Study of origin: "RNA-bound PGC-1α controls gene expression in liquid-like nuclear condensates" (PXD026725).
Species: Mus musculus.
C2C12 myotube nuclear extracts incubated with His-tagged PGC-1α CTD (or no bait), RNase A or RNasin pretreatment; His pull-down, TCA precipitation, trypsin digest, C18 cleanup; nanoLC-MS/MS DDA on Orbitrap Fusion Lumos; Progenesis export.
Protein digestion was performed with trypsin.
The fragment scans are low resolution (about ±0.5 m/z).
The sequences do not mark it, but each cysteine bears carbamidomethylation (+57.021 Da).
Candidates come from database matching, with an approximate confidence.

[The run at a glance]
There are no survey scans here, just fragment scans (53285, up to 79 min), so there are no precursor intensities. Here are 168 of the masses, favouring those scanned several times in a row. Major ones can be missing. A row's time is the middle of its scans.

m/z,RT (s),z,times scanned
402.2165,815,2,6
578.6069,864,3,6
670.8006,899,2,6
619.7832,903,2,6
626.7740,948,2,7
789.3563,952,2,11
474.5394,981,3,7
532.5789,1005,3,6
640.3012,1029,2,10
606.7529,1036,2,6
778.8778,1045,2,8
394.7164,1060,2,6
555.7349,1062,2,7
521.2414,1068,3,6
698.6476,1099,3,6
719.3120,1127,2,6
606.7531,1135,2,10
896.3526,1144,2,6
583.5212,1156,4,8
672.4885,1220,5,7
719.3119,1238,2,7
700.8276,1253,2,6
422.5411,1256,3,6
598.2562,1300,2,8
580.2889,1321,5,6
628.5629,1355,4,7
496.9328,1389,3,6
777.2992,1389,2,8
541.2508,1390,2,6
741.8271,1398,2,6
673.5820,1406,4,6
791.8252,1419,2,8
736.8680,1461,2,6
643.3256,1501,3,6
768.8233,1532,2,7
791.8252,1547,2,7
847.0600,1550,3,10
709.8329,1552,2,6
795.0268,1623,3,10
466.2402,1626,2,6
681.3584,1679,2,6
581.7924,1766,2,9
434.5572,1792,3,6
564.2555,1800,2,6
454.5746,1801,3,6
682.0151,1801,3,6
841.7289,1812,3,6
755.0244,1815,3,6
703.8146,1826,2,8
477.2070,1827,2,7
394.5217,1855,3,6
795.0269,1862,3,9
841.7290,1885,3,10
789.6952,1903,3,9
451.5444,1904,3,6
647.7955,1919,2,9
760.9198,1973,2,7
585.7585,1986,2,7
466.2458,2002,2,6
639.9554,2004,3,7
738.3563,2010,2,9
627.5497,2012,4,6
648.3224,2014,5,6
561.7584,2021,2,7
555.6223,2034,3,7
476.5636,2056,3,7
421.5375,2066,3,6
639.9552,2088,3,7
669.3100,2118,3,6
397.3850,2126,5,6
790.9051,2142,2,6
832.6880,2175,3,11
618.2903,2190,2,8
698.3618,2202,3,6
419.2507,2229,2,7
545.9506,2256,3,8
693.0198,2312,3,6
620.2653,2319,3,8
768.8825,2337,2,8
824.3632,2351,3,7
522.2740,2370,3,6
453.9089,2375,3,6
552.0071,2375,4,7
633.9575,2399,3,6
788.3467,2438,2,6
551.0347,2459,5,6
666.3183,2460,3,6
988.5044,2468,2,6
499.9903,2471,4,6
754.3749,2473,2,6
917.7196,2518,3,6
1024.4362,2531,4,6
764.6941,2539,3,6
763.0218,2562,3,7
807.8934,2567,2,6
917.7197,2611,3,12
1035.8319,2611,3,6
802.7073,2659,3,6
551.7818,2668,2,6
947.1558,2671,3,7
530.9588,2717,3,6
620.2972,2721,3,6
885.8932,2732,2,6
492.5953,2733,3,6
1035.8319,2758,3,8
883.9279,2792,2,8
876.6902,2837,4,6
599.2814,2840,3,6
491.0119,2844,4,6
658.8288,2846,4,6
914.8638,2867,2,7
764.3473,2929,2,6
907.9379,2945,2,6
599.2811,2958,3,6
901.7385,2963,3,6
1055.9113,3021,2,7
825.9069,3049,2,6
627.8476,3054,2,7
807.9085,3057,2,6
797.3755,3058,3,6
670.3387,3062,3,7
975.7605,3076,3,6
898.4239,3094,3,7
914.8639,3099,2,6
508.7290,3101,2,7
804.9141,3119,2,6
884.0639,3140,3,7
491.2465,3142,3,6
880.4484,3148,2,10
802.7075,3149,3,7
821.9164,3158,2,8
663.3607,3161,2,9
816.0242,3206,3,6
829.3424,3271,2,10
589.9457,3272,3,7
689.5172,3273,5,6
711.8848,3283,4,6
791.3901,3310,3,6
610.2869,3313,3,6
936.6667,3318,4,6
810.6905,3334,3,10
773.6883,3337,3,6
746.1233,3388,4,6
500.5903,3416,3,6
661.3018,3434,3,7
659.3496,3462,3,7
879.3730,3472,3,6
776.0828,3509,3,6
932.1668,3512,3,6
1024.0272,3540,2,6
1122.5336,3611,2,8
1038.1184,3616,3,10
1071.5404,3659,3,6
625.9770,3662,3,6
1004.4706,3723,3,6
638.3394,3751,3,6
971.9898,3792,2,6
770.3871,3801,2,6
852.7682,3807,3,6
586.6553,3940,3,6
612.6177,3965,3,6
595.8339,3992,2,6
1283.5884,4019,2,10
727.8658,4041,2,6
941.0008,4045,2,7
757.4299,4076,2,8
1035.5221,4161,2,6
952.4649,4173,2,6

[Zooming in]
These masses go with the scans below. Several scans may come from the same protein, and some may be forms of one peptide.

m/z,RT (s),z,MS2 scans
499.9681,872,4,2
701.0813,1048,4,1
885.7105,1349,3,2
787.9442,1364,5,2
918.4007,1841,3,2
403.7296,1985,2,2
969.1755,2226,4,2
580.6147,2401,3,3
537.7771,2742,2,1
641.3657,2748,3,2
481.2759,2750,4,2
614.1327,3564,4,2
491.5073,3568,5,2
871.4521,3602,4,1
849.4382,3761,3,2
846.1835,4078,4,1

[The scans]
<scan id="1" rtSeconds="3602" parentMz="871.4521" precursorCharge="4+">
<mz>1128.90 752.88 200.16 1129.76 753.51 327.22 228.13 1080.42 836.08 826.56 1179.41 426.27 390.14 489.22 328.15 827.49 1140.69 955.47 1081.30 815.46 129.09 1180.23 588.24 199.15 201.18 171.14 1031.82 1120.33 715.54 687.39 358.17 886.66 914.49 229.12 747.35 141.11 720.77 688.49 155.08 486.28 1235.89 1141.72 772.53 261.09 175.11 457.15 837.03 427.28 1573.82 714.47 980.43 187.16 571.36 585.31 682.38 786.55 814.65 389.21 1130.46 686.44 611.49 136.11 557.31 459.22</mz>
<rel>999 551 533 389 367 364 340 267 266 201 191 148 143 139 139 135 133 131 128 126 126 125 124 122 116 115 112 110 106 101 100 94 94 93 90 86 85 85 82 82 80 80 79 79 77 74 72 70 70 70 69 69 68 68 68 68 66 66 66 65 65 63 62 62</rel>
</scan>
Peptide matches:
  NIVVMEEVVITPPYQVENCKGKEGSALSHVR, probability 0.99
Source protein: Protein LSM12 (Lsm12, Q9D0R8)
Matched peaks: y1 = 175.11, y5 = 611.49, y6 = 682.38, y8 = 826.56, y9 = 955.47, y11 = 1140.69, y18²⁺ = 1031.82, y19³⁺ = 720.77, y20²⁺ = 1128.90, y20³⁺ = 752.88, y21²⁺ = 1179.41, y21³⁺ = 786.55, y22²⁺ = 1235.89, b2 = 228.13, b3 = 327.22, b4 = 426.27, b5 = 557.31, b6 = 686.44, b7 = 815.46, b8 = 914.49, a2 = 200.16, Y immonium = 136.11, y8+i = 827.49, y11+i = 1141.72

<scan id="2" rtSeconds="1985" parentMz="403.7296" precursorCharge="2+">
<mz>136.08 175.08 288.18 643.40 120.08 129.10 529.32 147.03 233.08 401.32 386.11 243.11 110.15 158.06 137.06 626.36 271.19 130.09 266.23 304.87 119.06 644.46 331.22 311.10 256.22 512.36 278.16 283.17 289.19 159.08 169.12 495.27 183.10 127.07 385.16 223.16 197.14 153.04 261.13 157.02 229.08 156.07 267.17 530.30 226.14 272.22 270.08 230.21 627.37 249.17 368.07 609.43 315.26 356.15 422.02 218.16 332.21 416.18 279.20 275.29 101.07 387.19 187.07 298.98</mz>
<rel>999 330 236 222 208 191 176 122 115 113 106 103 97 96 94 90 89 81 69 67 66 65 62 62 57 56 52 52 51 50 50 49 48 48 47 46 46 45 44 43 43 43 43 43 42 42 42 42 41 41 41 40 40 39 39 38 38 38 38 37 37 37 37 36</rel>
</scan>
Peptide matches: no reliable match

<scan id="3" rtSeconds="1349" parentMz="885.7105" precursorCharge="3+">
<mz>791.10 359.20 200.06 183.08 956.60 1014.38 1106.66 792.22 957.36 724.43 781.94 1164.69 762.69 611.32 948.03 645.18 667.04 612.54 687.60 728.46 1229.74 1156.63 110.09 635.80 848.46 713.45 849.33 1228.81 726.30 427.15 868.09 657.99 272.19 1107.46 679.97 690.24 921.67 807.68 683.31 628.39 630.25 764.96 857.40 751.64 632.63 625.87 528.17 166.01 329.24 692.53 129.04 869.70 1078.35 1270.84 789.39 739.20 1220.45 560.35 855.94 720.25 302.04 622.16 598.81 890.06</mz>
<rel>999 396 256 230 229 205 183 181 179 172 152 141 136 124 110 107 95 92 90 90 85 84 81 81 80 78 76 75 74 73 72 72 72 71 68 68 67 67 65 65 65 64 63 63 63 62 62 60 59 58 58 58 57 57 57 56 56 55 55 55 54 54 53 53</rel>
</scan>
Peptide matches:
  AQEDGQDSEDGPRGGSSEELHDSPR, probability 0.99
Source protein: Hepatoma-derived growth factor-related protein 2 (Hdgfl2, Q3UMU9)
Matched peaks: y2 = 272.19, y3 = 359.20, y5 = 611.32, y6 = 724.43, y10 = 1156.63, y12²⁺ = 635.80, y14²⁺ = 762.69, y15²⁺ = 791.10, y16²⁺ = 848.46, y18²⁺ = 956.60, y20²⁺ = 1078.35, y21²⁺ = 1106.66, y23²⁺ = 1228.81, b2 = 200.06, b3 = 329.24, b12 = 1229.74, y15-H2O²⁺ = 781.94, b2-NH3 = 183.08, b7-H2O = 726.30, H immonium = 110.09

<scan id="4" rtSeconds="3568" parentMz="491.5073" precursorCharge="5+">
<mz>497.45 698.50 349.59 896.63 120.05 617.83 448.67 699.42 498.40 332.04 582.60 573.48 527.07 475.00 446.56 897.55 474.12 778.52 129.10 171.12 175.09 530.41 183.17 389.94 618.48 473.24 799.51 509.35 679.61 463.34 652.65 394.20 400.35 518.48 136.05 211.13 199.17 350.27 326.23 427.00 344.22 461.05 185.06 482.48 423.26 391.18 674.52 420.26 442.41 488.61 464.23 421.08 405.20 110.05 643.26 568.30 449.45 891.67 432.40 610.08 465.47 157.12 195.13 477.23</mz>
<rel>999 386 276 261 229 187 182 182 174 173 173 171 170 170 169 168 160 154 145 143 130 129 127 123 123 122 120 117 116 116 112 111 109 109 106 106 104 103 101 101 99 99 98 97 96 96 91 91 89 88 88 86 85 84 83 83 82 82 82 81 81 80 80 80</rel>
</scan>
Peptide matches:
  AKRPLLVLGSQALLPPTPANKLR, probability 0.99
Source protein: 2-hydroxyacyl-CoA lyase 2 (Ilvbl, Q8BU33)
Matched peaks: y1 = 175.09, y4 = 530.41, y6 = 698.50, y7 = 799.51, y8 = 896.63, y9²⁺ = 497.45, b6 = 679.61, b7 = 778.52, b7²⁺ = 389.94, b8 = 891.67, b8²⁺ = 446.56, b9²⁺ = 475.00, b10²⁺ = 518.48, b11²⁺ = 582.60, b13²⁺ = 674.52, y1-H2O = 157.12, b2-NH3 = 183.17, y6+i = 699.42, y8+i = 897.55

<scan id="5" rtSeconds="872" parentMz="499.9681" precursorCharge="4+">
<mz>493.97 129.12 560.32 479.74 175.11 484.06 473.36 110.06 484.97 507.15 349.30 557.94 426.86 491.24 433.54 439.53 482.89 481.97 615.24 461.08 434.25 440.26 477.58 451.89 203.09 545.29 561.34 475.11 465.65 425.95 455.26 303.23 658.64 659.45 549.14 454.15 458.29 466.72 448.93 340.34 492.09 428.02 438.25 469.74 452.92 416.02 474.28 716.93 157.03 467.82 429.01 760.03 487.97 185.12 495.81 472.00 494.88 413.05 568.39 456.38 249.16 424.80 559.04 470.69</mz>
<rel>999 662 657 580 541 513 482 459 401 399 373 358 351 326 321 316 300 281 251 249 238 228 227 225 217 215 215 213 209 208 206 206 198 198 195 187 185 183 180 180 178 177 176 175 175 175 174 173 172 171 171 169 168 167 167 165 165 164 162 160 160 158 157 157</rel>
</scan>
Peptide matches:
  M(ox)ESDSDSDKSSDHSGLKR, probability 0.99
Source protein: Hepatoma-derived growth factor-related protein 2 (Hdgfl2, Q3UMU9)
Matched peaks: y1 = 175.11, y2 = 303.23, y4 = 473.36, y5 = 560.32, y6²⁺ = 349.30, y9²⁺ = 493.97, y10²⁺ = 557.94, y11²⁺ = 615.24, y14²⁺ = 760.03, y14³⁺ = 507.15, y4-H2O = 455.26, b4-H2O = 461.08, a2 = 249.16, H immonium = 110.06, y4+i = 474.28, y5+i = 561.34

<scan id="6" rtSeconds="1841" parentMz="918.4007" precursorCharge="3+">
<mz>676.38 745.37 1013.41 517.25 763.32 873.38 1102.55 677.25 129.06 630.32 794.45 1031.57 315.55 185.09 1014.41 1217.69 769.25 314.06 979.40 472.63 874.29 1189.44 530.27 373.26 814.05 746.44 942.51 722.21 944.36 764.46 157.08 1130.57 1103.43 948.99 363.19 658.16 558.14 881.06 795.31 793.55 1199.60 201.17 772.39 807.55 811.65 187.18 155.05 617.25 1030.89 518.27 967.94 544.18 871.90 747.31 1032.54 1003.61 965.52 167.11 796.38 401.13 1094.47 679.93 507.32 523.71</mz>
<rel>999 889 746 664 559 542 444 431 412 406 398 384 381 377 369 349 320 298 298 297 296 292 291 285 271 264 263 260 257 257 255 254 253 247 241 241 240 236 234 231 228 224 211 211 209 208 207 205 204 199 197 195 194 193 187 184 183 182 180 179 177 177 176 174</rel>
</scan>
Peptide matches:
  RASSDLDQASVSPSEEDSESPSESEK, probability 0.99
Source protein: Hepatoma-derived growth factor-related protein 2 (Hdgfl2, Q3UMU9)
Matched peaks: y3 = 363.19, y6 = 676.38, y7 = 763.32, y9 = 979.40, y10 = 1094.47, y14²⁺ = 769.25, b5 = 517.25, b6 = 630.32, b6²⁺ = 315.55, b7 = 745.37, b7²⁺ = 373.26, b8 = 873.38, b9 = 944.36, b10 = 1031.57, b11 = 1130.57, b12 = 1217.69, b13²⁺ = 658.16, b12-H2O = 1199.60, a11 = 1102.55, a1 or y1-H2O = 129.06, b5+i = 518.27, y6+i = 677.25, b7+i = 746.44, y7+i = 764.46, b8+i = 874.29, b10+i = 1032.54

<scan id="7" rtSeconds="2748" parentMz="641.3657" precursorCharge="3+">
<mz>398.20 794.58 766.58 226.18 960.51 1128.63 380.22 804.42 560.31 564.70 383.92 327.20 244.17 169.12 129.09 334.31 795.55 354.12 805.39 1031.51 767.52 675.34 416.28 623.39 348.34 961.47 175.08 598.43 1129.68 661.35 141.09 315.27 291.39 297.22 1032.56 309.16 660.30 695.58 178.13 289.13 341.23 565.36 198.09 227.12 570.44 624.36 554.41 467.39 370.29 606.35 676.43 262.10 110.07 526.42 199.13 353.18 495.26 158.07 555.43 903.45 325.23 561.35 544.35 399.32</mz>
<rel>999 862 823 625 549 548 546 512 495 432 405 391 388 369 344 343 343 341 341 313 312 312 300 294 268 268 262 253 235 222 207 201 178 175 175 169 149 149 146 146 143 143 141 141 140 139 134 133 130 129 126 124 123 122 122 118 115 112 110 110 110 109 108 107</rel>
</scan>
Peptide matches:
  KRVTIPVPAGVEDGQTVR, probability 0.99
Source protein: DnaJ homolog subfamily A member 3, mitochondrial (Dnaja3, Q99M87)
Matched peaks: y1 = 175.08, y5 = 560.31, y6 = 675.34, y7 = 804.42, y8 = 903.45, y9 = 960.51, y10 = 1031.51, y11 = 1128.63, y11²⁺ = 564.70, b5 = 598.43, b6 = 695.58, b6²⁺ = 348.34, b7 = 794.58, y1-NH3 = 158.07, b4-H2O = 467.39, a5 = 570.44, y5+i = 561.35, y6+i = 676.43, b7+i = 795.55, y7+i = 805.39, y9+i = 961.47, y10+i = 1032.56, y11+i = 1129.68

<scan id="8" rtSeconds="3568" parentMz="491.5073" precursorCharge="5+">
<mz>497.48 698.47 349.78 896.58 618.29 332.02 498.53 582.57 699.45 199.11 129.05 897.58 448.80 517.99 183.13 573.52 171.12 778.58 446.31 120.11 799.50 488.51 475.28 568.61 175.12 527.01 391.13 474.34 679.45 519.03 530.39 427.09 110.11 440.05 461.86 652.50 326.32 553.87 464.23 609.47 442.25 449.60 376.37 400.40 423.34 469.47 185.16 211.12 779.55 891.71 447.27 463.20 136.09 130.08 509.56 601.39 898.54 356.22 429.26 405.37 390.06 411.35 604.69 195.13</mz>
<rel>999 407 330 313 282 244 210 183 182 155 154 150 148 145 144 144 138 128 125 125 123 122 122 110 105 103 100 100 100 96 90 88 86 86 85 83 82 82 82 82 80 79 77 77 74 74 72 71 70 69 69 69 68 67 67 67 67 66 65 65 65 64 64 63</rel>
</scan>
Same precursor as scan 4 and at about the same time. Recurring here: that scan's b8²⁺, b11²⁺, y1, y4, y6, y7, y8 and y9²⁺.
Peptide matches:
  AKRPLLVLGSQALLPPTPANKLR, probability 0.99
Source protein: 2-hydroxyacyl-CoA lyase 2 (Ilvbl, Q8BU33)
Matched peaks: y1 = 175.12, y4 = 530.39, y5 = 601.39, y6 = 698.47, y6²⁺ = 349.78, y7 = 799.50, y7²⁺ = 400.40, y8 = 896.58, y8²⁺ = 448.80, y9²⁺ = 497.48, b3 = 356.22, b6 = 679.45, b7 = 778.58, b8 = 891.71, b8²⁺ = 446.31, b11²⁺ = 582.57, b2-NH3 = 183.13, b11-H2O²⁺ = 573.52, y6+i = 699.45, y8+i = 897.58

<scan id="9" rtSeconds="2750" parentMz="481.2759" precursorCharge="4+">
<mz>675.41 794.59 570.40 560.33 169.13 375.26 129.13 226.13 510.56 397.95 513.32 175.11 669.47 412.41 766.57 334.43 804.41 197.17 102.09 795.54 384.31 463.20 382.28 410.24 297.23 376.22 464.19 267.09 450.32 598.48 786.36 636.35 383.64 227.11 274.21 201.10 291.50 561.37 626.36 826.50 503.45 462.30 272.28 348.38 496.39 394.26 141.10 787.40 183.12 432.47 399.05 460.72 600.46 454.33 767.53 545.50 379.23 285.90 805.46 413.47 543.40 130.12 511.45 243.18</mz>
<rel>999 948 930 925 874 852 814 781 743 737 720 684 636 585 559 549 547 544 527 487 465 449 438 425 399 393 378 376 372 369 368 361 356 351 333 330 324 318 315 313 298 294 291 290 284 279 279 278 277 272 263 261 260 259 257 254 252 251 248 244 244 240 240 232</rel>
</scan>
The same neutral mass as scan 7, in a different charge state and at about the same time. The peaks in common include scan 7's b5, b6²⁺, b7, y1, y5, y6 and y7.
Peptide matches:
  KRVTIPVPAGVEDGQTVR, probability 0.99
Source protein: DnaJ homolog subfamily A member 3, mitochondrial (Dnaja3, Q99M87)
Matched peaks: y1 = 175.11, y2 = 274.21, y3 = 375.26, y4 = 503.45, y5 = 560.33, y6 = 675.41, y7 = 804.41, b3 = 384.31, b4²⁺ = 243.18, b5 = 598.48, b6²⁺ = 348.38, b7 = 794.59, b7²⁺ = 397.95, b10²⁺ = 510.56, y5-NH3 = 543.40, y5+i = 561.37, b7+i = 795.54, y7+i = 805.46

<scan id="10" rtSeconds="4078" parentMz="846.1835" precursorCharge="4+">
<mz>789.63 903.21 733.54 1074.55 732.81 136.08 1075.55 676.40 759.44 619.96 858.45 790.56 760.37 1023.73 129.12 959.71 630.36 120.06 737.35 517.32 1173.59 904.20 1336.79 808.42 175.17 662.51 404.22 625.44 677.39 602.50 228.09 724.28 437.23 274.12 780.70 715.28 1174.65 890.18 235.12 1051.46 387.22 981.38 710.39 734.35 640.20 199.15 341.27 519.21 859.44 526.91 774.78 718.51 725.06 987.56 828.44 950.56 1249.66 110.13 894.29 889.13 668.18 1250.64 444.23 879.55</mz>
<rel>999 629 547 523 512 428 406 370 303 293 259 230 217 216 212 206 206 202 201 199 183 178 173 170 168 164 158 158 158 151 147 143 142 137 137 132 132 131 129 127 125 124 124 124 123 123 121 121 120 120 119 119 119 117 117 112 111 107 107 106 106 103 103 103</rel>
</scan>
Peptide matches:
  CPSSSGKPNHADILLINLQYVSEVEIINDR, probability 0.99
Source protein: Protein LSM12 (Lsm12, Q9D0R8)
Matched peaks: y1 = 175.17, y3 = 404.22, y4 = 517.32, y5 = 630.36, y6 = 759.44, y7 = 858.45, y8 = 987.56, y9 = 1074.55, y10 = 1173.59, y11 = 1336.79, b5 = 519.21, b12²⁺ = 619.96, b13²⁺ = 676.40, b15²⁺ = 789.63, b19²⁺ = 1023.73, b20³⁺ = 737.35, y3-NH3 = 387.22, b10²⁺ or b15³⁺ = 526.91, b14²⁺ or y12²⁺ = 732.81, y15²⁺ or b17²⁺ = 903.21, b18-H2O²⁺ or y16-H2O²⁺ = 950.56, y16²⁺ or b18²⁺ = 959.71, H immonium = 110.13, Y immonium = 136.08, y7+i = 859.44, y9+i = 1075.55, y10+i = 1174.65

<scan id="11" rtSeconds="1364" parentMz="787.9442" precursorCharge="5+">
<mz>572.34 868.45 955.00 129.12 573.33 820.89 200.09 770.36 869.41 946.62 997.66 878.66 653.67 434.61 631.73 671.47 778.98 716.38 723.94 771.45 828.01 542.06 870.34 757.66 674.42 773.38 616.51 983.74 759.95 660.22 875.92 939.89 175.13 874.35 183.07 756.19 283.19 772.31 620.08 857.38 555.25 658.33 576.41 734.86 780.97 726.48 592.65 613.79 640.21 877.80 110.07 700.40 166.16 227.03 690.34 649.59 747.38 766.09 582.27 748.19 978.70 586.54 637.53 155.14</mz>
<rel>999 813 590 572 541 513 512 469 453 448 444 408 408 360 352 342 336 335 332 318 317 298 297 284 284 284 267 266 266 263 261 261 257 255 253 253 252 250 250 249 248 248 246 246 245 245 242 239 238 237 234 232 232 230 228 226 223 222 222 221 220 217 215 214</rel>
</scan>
Peptide matches:
  AQEDGQDSEDGPRGGSSEELHDSPRDNSDPAKPGNER, probability 0.90
Source protein: Hepatoma-derived growth factor-related protein 2 (Hdgfl2, Q3UMU9)
Matched peaks: y1 = 175.13, y5 = 572.34, y6 = 700.40, y8 = 868.45, y9 = 983.74, y17²⁺ = 946.62, b2 = 200.09, b24³⁺ = 828.01, y5-NH3 = 555.25, b2-NH3 = 183.07, H immonium = 110.07, y8+i = 869.41

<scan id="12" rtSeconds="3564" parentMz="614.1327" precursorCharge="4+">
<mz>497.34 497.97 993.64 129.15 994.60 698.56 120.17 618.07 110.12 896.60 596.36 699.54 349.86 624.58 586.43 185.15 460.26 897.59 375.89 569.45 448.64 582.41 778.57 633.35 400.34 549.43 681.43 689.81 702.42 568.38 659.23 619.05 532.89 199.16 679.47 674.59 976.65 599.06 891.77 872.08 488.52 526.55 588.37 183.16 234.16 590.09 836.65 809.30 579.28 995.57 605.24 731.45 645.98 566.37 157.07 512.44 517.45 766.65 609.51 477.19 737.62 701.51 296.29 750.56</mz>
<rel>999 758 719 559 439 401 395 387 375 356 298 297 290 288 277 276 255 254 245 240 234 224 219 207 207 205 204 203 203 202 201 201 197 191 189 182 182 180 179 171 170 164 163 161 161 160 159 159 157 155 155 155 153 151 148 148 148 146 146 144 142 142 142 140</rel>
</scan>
Same neutral mass as scan 4, in a different charge state and at about the same time. Shared peaks include that scan's b6, b7, b8, b11²⁺, b13²⁺, y6, y8 and y9²⁺.
Peptide matches:
  AKRPLLVLGSQALLPPTPANKLR, probability 0.99
Source protein: 2-hydroxyacyl-CoA lyase 2 (Ilvbl, Q8BU33)
Matched peaks: y6 = 698.56, y6²⁺ = 349.86, y7²⁺ = 400.34, y8 = 896.60, y9 = 993.64, y9²⁺ = 497.34, y12²⁺ = 645.98, b5 = 566.37, b6 = 679.47, b7 = 778.57, b8 = 891.77, b11²⁺ = 582.41, b12²⁺ = 618.07, b13²⁺ = 674.59, y1-H2O = 157.07, y4-H2O = 512.44, y6-NH3 = 681.43, y9-NH3 = 976.65, b2-NH3 = 183.16, b5-NH3 = 549.43, y8+i = 897.59, y9+i = 994.60

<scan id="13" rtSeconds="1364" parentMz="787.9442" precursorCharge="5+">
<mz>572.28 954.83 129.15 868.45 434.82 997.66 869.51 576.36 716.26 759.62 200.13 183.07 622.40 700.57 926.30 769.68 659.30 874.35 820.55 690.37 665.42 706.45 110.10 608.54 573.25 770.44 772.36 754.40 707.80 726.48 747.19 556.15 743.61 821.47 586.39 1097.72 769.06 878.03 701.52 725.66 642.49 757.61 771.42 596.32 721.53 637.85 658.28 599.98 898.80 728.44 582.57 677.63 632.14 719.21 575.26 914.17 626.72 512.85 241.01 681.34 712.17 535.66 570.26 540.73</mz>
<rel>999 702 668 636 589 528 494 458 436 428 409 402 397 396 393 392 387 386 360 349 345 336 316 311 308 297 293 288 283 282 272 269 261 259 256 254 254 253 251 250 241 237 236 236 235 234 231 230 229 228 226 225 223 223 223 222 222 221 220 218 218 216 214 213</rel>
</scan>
Same precursor as scan 11 and at about the same time. Recurring here: scan 11's b2, y5, y6 and y8.
Peptide matches:
  AQEDGQDSEDGPRGGSSEELHDSPRDNSDPAKPGNER, probability 0.90
Source protein: Hepatoma-derived growth factor-related protein 2 (Hdgfl2, Q3UMU9)
Matched peaks: y5 = 572.28, y6 = 700.57, y8 = 868.45, y8²⁺ = 434.82, y15²⁺ = 820.55, y16²⁺ = 878.03, y19³⁺ = 712.17, y27³⁺ = 954.83, b2 = 200.13, y7-NH3 = 754.40, y13²⁺ or b21³⁺ = 728.44, H immonium = 110.10, y5+i = 573.25

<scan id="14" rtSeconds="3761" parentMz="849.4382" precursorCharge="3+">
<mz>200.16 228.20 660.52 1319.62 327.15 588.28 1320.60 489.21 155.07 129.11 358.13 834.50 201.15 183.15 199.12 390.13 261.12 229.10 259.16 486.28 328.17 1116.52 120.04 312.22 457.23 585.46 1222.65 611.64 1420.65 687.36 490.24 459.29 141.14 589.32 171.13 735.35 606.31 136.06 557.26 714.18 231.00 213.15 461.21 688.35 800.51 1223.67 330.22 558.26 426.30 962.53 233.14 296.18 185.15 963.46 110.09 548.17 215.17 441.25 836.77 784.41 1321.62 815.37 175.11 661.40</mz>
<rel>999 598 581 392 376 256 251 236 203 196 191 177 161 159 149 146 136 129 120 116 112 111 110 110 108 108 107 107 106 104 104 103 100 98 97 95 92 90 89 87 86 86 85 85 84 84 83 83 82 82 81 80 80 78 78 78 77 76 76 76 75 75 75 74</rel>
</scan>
Relative to scan 1, the neutral mass is about 936.49 Da lighter. The peaks in common include scan 1's b2, b3, b4, b5 and b7. Shifted by that mass, divided by the ion's charge: scan 1's y20²⁺ to 660.52 (y11²⁺ here).
Peptide matches:
  NIVVMEEVVITPPYQVENCKGK, probability 0.99
Source protein: Protein LSM12 (Lsm12, Q9D0R8)
Matched peaks: y5 = 606.31, y6 = 735.35, y7 = 834.50, y8 = 962.53, y10 = 1222.65, y11 = 1319.62, y11²⁺ = 660.52, y12 = 1420.65, b2 = 228.20, b3 = 327.15, b4 = 426.30, b5 = 557.26, b7 = 815.37, y1-H2O = 129.11, y5-H2O = 588.28, a2 = 200.16, Y immonium = 136.06, y5-H2O+i = 589.32, y10+i = 1223.67, y11+i = 1320.60

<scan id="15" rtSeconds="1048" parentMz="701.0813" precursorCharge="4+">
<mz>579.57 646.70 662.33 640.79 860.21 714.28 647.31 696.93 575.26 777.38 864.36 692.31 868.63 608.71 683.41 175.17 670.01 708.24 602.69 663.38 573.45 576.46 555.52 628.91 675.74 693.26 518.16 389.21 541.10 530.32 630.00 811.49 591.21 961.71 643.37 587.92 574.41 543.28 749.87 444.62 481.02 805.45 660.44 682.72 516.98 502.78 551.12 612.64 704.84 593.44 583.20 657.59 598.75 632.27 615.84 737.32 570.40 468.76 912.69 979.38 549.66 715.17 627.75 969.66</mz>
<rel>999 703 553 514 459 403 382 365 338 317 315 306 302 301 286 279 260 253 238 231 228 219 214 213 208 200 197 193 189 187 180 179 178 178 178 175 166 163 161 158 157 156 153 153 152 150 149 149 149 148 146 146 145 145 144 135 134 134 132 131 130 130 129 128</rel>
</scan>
Peptide matches:
  GRRPKPERPPSTSSSDSDSDSGEVDR, probability 0.99
Source protein: Hepatoma-derived growth factor-related protein 2 (Hdgfl2, Q3UMU9)
Matched peaks: y1 = 175.17, y3 = 389.21, y4 = 518.16, y5 = 575.26, y6 = 662.33, y7 = 777.38, y8 = 864.36, y9 = 979.38, y11²⁺ = 591.21, b6 = 692.31, b16²⁺ = 868.63, b16³⁺ = 579.57, b17³⁺ = 608.71, b18²⁺ = 969.66, b18³⁺ = 646.70, b20³⁺ = 714.28, parent-H2O⁴⁺ = 696.93, y6+i = 663.38

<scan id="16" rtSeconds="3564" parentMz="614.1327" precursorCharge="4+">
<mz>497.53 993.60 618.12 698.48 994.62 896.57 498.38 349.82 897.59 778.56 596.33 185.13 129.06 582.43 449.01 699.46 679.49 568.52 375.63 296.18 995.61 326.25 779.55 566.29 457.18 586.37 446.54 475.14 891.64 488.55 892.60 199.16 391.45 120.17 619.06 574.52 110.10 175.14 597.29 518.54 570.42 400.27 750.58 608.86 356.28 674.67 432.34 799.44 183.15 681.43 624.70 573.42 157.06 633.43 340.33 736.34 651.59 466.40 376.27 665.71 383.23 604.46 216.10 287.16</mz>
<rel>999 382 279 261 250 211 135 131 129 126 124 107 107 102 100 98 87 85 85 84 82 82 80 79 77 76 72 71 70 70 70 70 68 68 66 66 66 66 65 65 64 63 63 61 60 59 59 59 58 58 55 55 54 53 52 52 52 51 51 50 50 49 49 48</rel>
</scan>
Same precursor as scan 12 and at about the same time. The peaks in common include scan 12's b11²⁺, b12²⁺, y6, y6²⁺, y7²⁺, y8, y9 and y9²⁺.
Peptide matches:
  AKRPLLVLGSQALLPPTPANKLR, probability 0.99
Source protein: 2-hydroxyacyl-CoA lyase 2 (Ilvbl, Q8BU33)
Matched peaks: y1 = 175.14, y6 = 698.48, y6²⁺ = 349.82, y7 = 799.44, y7²⁺ = 400.27, y8 = 896.57, y8²⁺ = 449.01, y9 = 993.60, y9²⁺ = 497.53, b3 = 356.28, b6 = 679.49, b6²⁺ = 340.33, b7 = 778.56, b8 = 891.64, b11²⁺ = 582.43, b12²⁺ = 618.12, y6-NH3 = 681.43, b2-NH3 = 183.15, a7 = 750.58, y6+i = 699.46, y8+i = 897.59, y9+i = 994.62

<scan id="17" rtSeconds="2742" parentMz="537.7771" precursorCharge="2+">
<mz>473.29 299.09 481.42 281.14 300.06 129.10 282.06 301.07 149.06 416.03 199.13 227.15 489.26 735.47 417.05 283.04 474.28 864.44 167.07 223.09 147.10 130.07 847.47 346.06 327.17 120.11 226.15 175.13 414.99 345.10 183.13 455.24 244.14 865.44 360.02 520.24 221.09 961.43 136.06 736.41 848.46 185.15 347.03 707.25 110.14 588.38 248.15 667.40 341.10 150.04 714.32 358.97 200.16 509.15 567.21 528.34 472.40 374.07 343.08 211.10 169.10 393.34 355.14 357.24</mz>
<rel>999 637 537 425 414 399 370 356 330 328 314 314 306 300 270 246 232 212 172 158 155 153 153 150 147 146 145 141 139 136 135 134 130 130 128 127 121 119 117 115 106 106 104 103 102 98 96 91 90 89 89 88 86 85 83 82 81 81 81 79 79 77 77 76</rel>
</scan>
Peptide matches: none found

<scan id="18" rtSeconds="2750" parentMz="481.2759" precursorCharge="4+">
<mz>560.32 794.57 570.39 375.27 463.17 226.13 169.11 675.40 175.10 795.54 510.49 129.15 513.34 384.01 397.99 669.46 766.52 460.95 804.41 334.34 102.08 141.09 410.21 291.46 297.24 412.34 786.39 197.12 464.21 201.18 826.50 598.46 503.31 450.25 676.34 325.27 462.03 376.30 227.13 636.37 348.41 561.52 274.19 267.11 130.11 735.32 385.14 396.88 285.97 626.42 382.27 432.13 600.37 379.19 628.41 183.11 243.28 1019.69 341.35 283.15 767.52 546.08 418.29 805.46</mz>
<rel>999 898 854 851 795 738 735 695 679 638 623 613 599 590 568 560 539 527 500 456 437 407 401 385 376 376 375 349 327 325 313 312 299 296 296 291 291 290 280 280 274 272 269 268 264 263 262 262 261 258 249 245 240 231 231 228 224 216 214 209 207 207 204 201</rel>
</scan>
Same precursor as scan 9 and at about the same time. Shared peaks include scan 9's b10²⁺, y1, y2, y3, y4, y5, y6 and y7.
Peptide matches:
  KRVTIPVPAGVEDGQTVR, probability 0.99
Source protein: DnaJ homolog subfamily A member 3, mitochondrial (Dnaja3, Q99M87)
Matched peaks: y1 = 175.10, y2 = 274.19, y3 = 375.27, y4 = 503.31, y5 = 560.32, y6 = 675.40, y7 = 804.41, b4²⁺ = 243.28, b5 = 598.46, b6²⁺ = 348.41, b7 = 794.57, b7²⁺ = 397.99, b10 = 1019.69, b10²⁺ = 510.49, y3+i = 376.30, y6+i = 676.34, y7+i = 805.46

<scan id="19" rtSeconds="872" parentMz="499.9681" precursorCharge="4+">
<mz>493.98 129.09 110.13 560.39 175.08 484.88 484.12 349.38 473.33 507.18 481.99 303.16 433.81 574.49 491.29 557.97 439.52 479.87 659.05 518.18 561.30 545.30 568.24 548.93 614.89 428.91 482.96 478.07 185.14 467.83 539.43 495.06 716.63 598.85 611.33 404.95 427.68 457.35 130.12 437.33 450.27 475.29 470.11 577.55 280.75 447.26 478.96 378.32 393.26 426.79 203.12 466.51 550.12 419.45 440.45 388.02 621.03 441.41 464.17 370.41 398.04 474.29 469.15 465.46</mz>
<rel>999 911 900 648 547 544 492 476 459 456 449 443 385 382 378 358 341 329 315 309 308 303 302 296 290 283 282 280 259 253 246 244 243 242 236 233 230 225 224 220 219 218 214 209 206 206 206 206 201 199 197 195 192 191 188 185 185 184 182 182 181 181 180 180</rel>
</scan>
The same precursor as scan 5 and at about the same time. Recurring here: scan 5's y1, y2, y4, y5, y6²⁺, y9²⁺, y10²⁺ and y14³⁺.
Peptide matches:
  M(ox)ESDSDSDKSSDHSGLKR, probability 0.99
Source protein: Hepatoma-derived growth factor-related protein 2 (Hdgfl2, Q3UMU9)
Matched peaks: y1 = 175.08, y2 = 303.16, y4 = 473.33, y5 = 560.39, y6²⁺ = 349.38, y9²⁺ = 493.98, y10²⁺ = 557.97, y12²⁺ = 659.05, y13²⁺ = 716.63, y14³⁺ = 507.18, y15³⁺ = 545.30, y16³⁺ = 574.49, H immonium = 110.13, y4+i = 474.29, y5+i = 561.30

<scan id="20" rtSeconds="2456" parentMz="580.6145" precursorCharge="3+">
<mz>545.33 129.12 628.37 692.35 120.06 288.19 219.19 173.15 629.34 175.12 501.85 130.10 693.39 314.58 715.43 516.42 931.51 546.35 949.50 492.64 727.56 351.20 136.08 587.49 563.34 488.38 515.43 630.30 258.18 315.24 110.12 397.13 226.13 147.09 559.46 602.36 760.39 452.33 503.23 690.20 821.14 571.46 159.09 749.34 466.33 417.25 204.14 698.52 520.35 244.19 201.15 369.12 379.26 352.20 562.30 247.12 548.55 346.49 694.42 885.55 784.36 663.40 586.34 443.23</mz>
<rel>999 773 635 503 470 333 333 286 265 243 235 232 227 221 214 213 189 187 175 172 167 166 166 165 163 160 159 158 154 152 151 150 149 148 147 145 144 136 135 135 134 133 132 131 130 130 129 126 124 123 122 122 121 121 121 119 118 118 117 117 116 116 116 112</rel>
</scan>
Peptide matches:
  KEHGVASQADSAAPSER, probability 0.90
Source protein: DnaJ homolog subfamily C member 2 (Dnajc2, P54103)
Matched peaks: y1 = 175.12, y4 = 488.38, y10²⁺ = 516.42, b2 = 258.18, b7-NH3 = 692.35, y9²⁺ or b4 = 452.33, H immonium = 110.12, b7-NH3+i = 693.39

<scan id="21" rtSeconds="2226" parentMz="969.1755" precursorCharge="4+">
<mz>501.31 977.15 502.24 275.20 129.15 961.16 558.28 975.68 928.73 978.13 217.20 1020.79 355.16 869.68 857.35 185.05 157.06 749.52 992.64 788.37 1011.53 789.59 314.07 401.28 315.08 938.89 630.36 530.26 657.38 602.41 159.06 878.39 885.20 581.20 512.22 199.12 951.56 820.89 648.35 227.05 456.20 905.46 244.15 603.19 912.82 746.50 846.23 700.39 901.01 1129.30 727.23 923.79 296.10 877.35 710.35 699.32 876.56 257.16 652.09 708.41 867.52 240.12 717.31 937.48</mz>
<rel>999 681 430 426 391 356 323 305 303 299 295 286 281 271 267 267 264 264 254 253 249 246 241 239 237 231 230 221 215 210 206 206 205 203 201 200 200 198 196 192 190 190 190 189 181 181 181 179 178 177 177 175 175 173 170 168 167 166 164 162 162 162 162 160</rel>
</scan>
Peptide matches:
  ASSDLDQASVSPSEEDSESPSESEKTSDQDFTPEKK, probability 0.90
Source protein: Hepatoma-derived growth factor-related protein 2 (Hdgfl2, Q3UMU9)
Matched peaks: y2 = 275.20, y4 = 501.31, y5 = 602.41, y6 = 749.52, y8 = 992.64, y11²⁺ = 648.35, y16²⁺ = 928.73, y17²⁺ = 977.15, y18²⁺ = 1020.79, b2 = 159.06, b7 = 717.31, b8 = 788.37, b19²⁺ = 961.16, y1-H2O = 129.15, b5-H2O = 456.20, b7-H2O = 699.32, b9-H2O = 857.35, y4+i = 502.24

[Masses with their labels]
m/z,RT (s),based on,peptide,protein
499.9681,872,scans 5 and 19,M(ox)ESDSDSDKSSDHSGLKR,Hdgfl2
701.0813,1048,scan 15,GRRPKPERPPSTSSSDSDSDSGEVDR,Hdgfl2
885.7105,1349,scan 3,AQEDGQDSEDGPRGGSSEELHDSPR,Hdgfl2
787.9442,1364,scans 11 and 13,AQEDGQDSEDGPRGGSSEELHDSPRDNSDPAKPGNER,Hdgfl2
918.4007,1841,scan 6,RASSDLDQASVSPSEEDSESPSESEK,Hdgfl2
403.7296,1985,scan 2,unlabelled,-
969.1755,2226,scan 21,ASSDLDQASVSPSEEDSESPSESEKTSDQDFTPEKK,Hdgfl2
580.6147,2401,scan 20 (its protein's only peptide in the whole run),KEHGVASQADSAAPSER,Dnajc2 (rests on one peptide)
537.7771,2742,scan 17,unlabelled,-
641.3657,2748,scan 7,KRVTIPVPAGVEDGQTVR,Dnaja3
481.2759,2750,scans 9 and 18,KRVTIPVPAGVEDGQTVR,Dnaja3
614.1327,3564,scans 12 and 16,AKRPLLVLGSQALLPPTPANKLR,Ilvbl
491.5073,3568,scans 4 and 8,AKRPLLVLGSQALLPPTPANKLR,Ilvbl
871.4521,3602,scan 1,NIVVMEEVVITPPYQVENCKGKEGSALSHVR,Lsm12
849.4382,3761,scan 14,NIVVMEEVVITPPYQVENCKGK,Lsm12
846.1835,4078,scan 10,CPSSSGKPNHADILLINLQYVSEVEIINDR,Lsm12

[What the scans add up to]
- Scans 1, 10 and 14: 3 peptides of Protein LSM12 (Lsm12, Q9D0R8). These scans cover residues 43-72 and 133-163 of its 195 residues.
- Scans 3, 5, 6, 11, 13, 15, 19 and 21: 6 peptides of Hepatoma-derived growth factor-related protein 2 (Hdgfl2, Q3UMU9). These scans cover residues 140-157, 172-208, 291-316 and 613-649 of its 669 residues.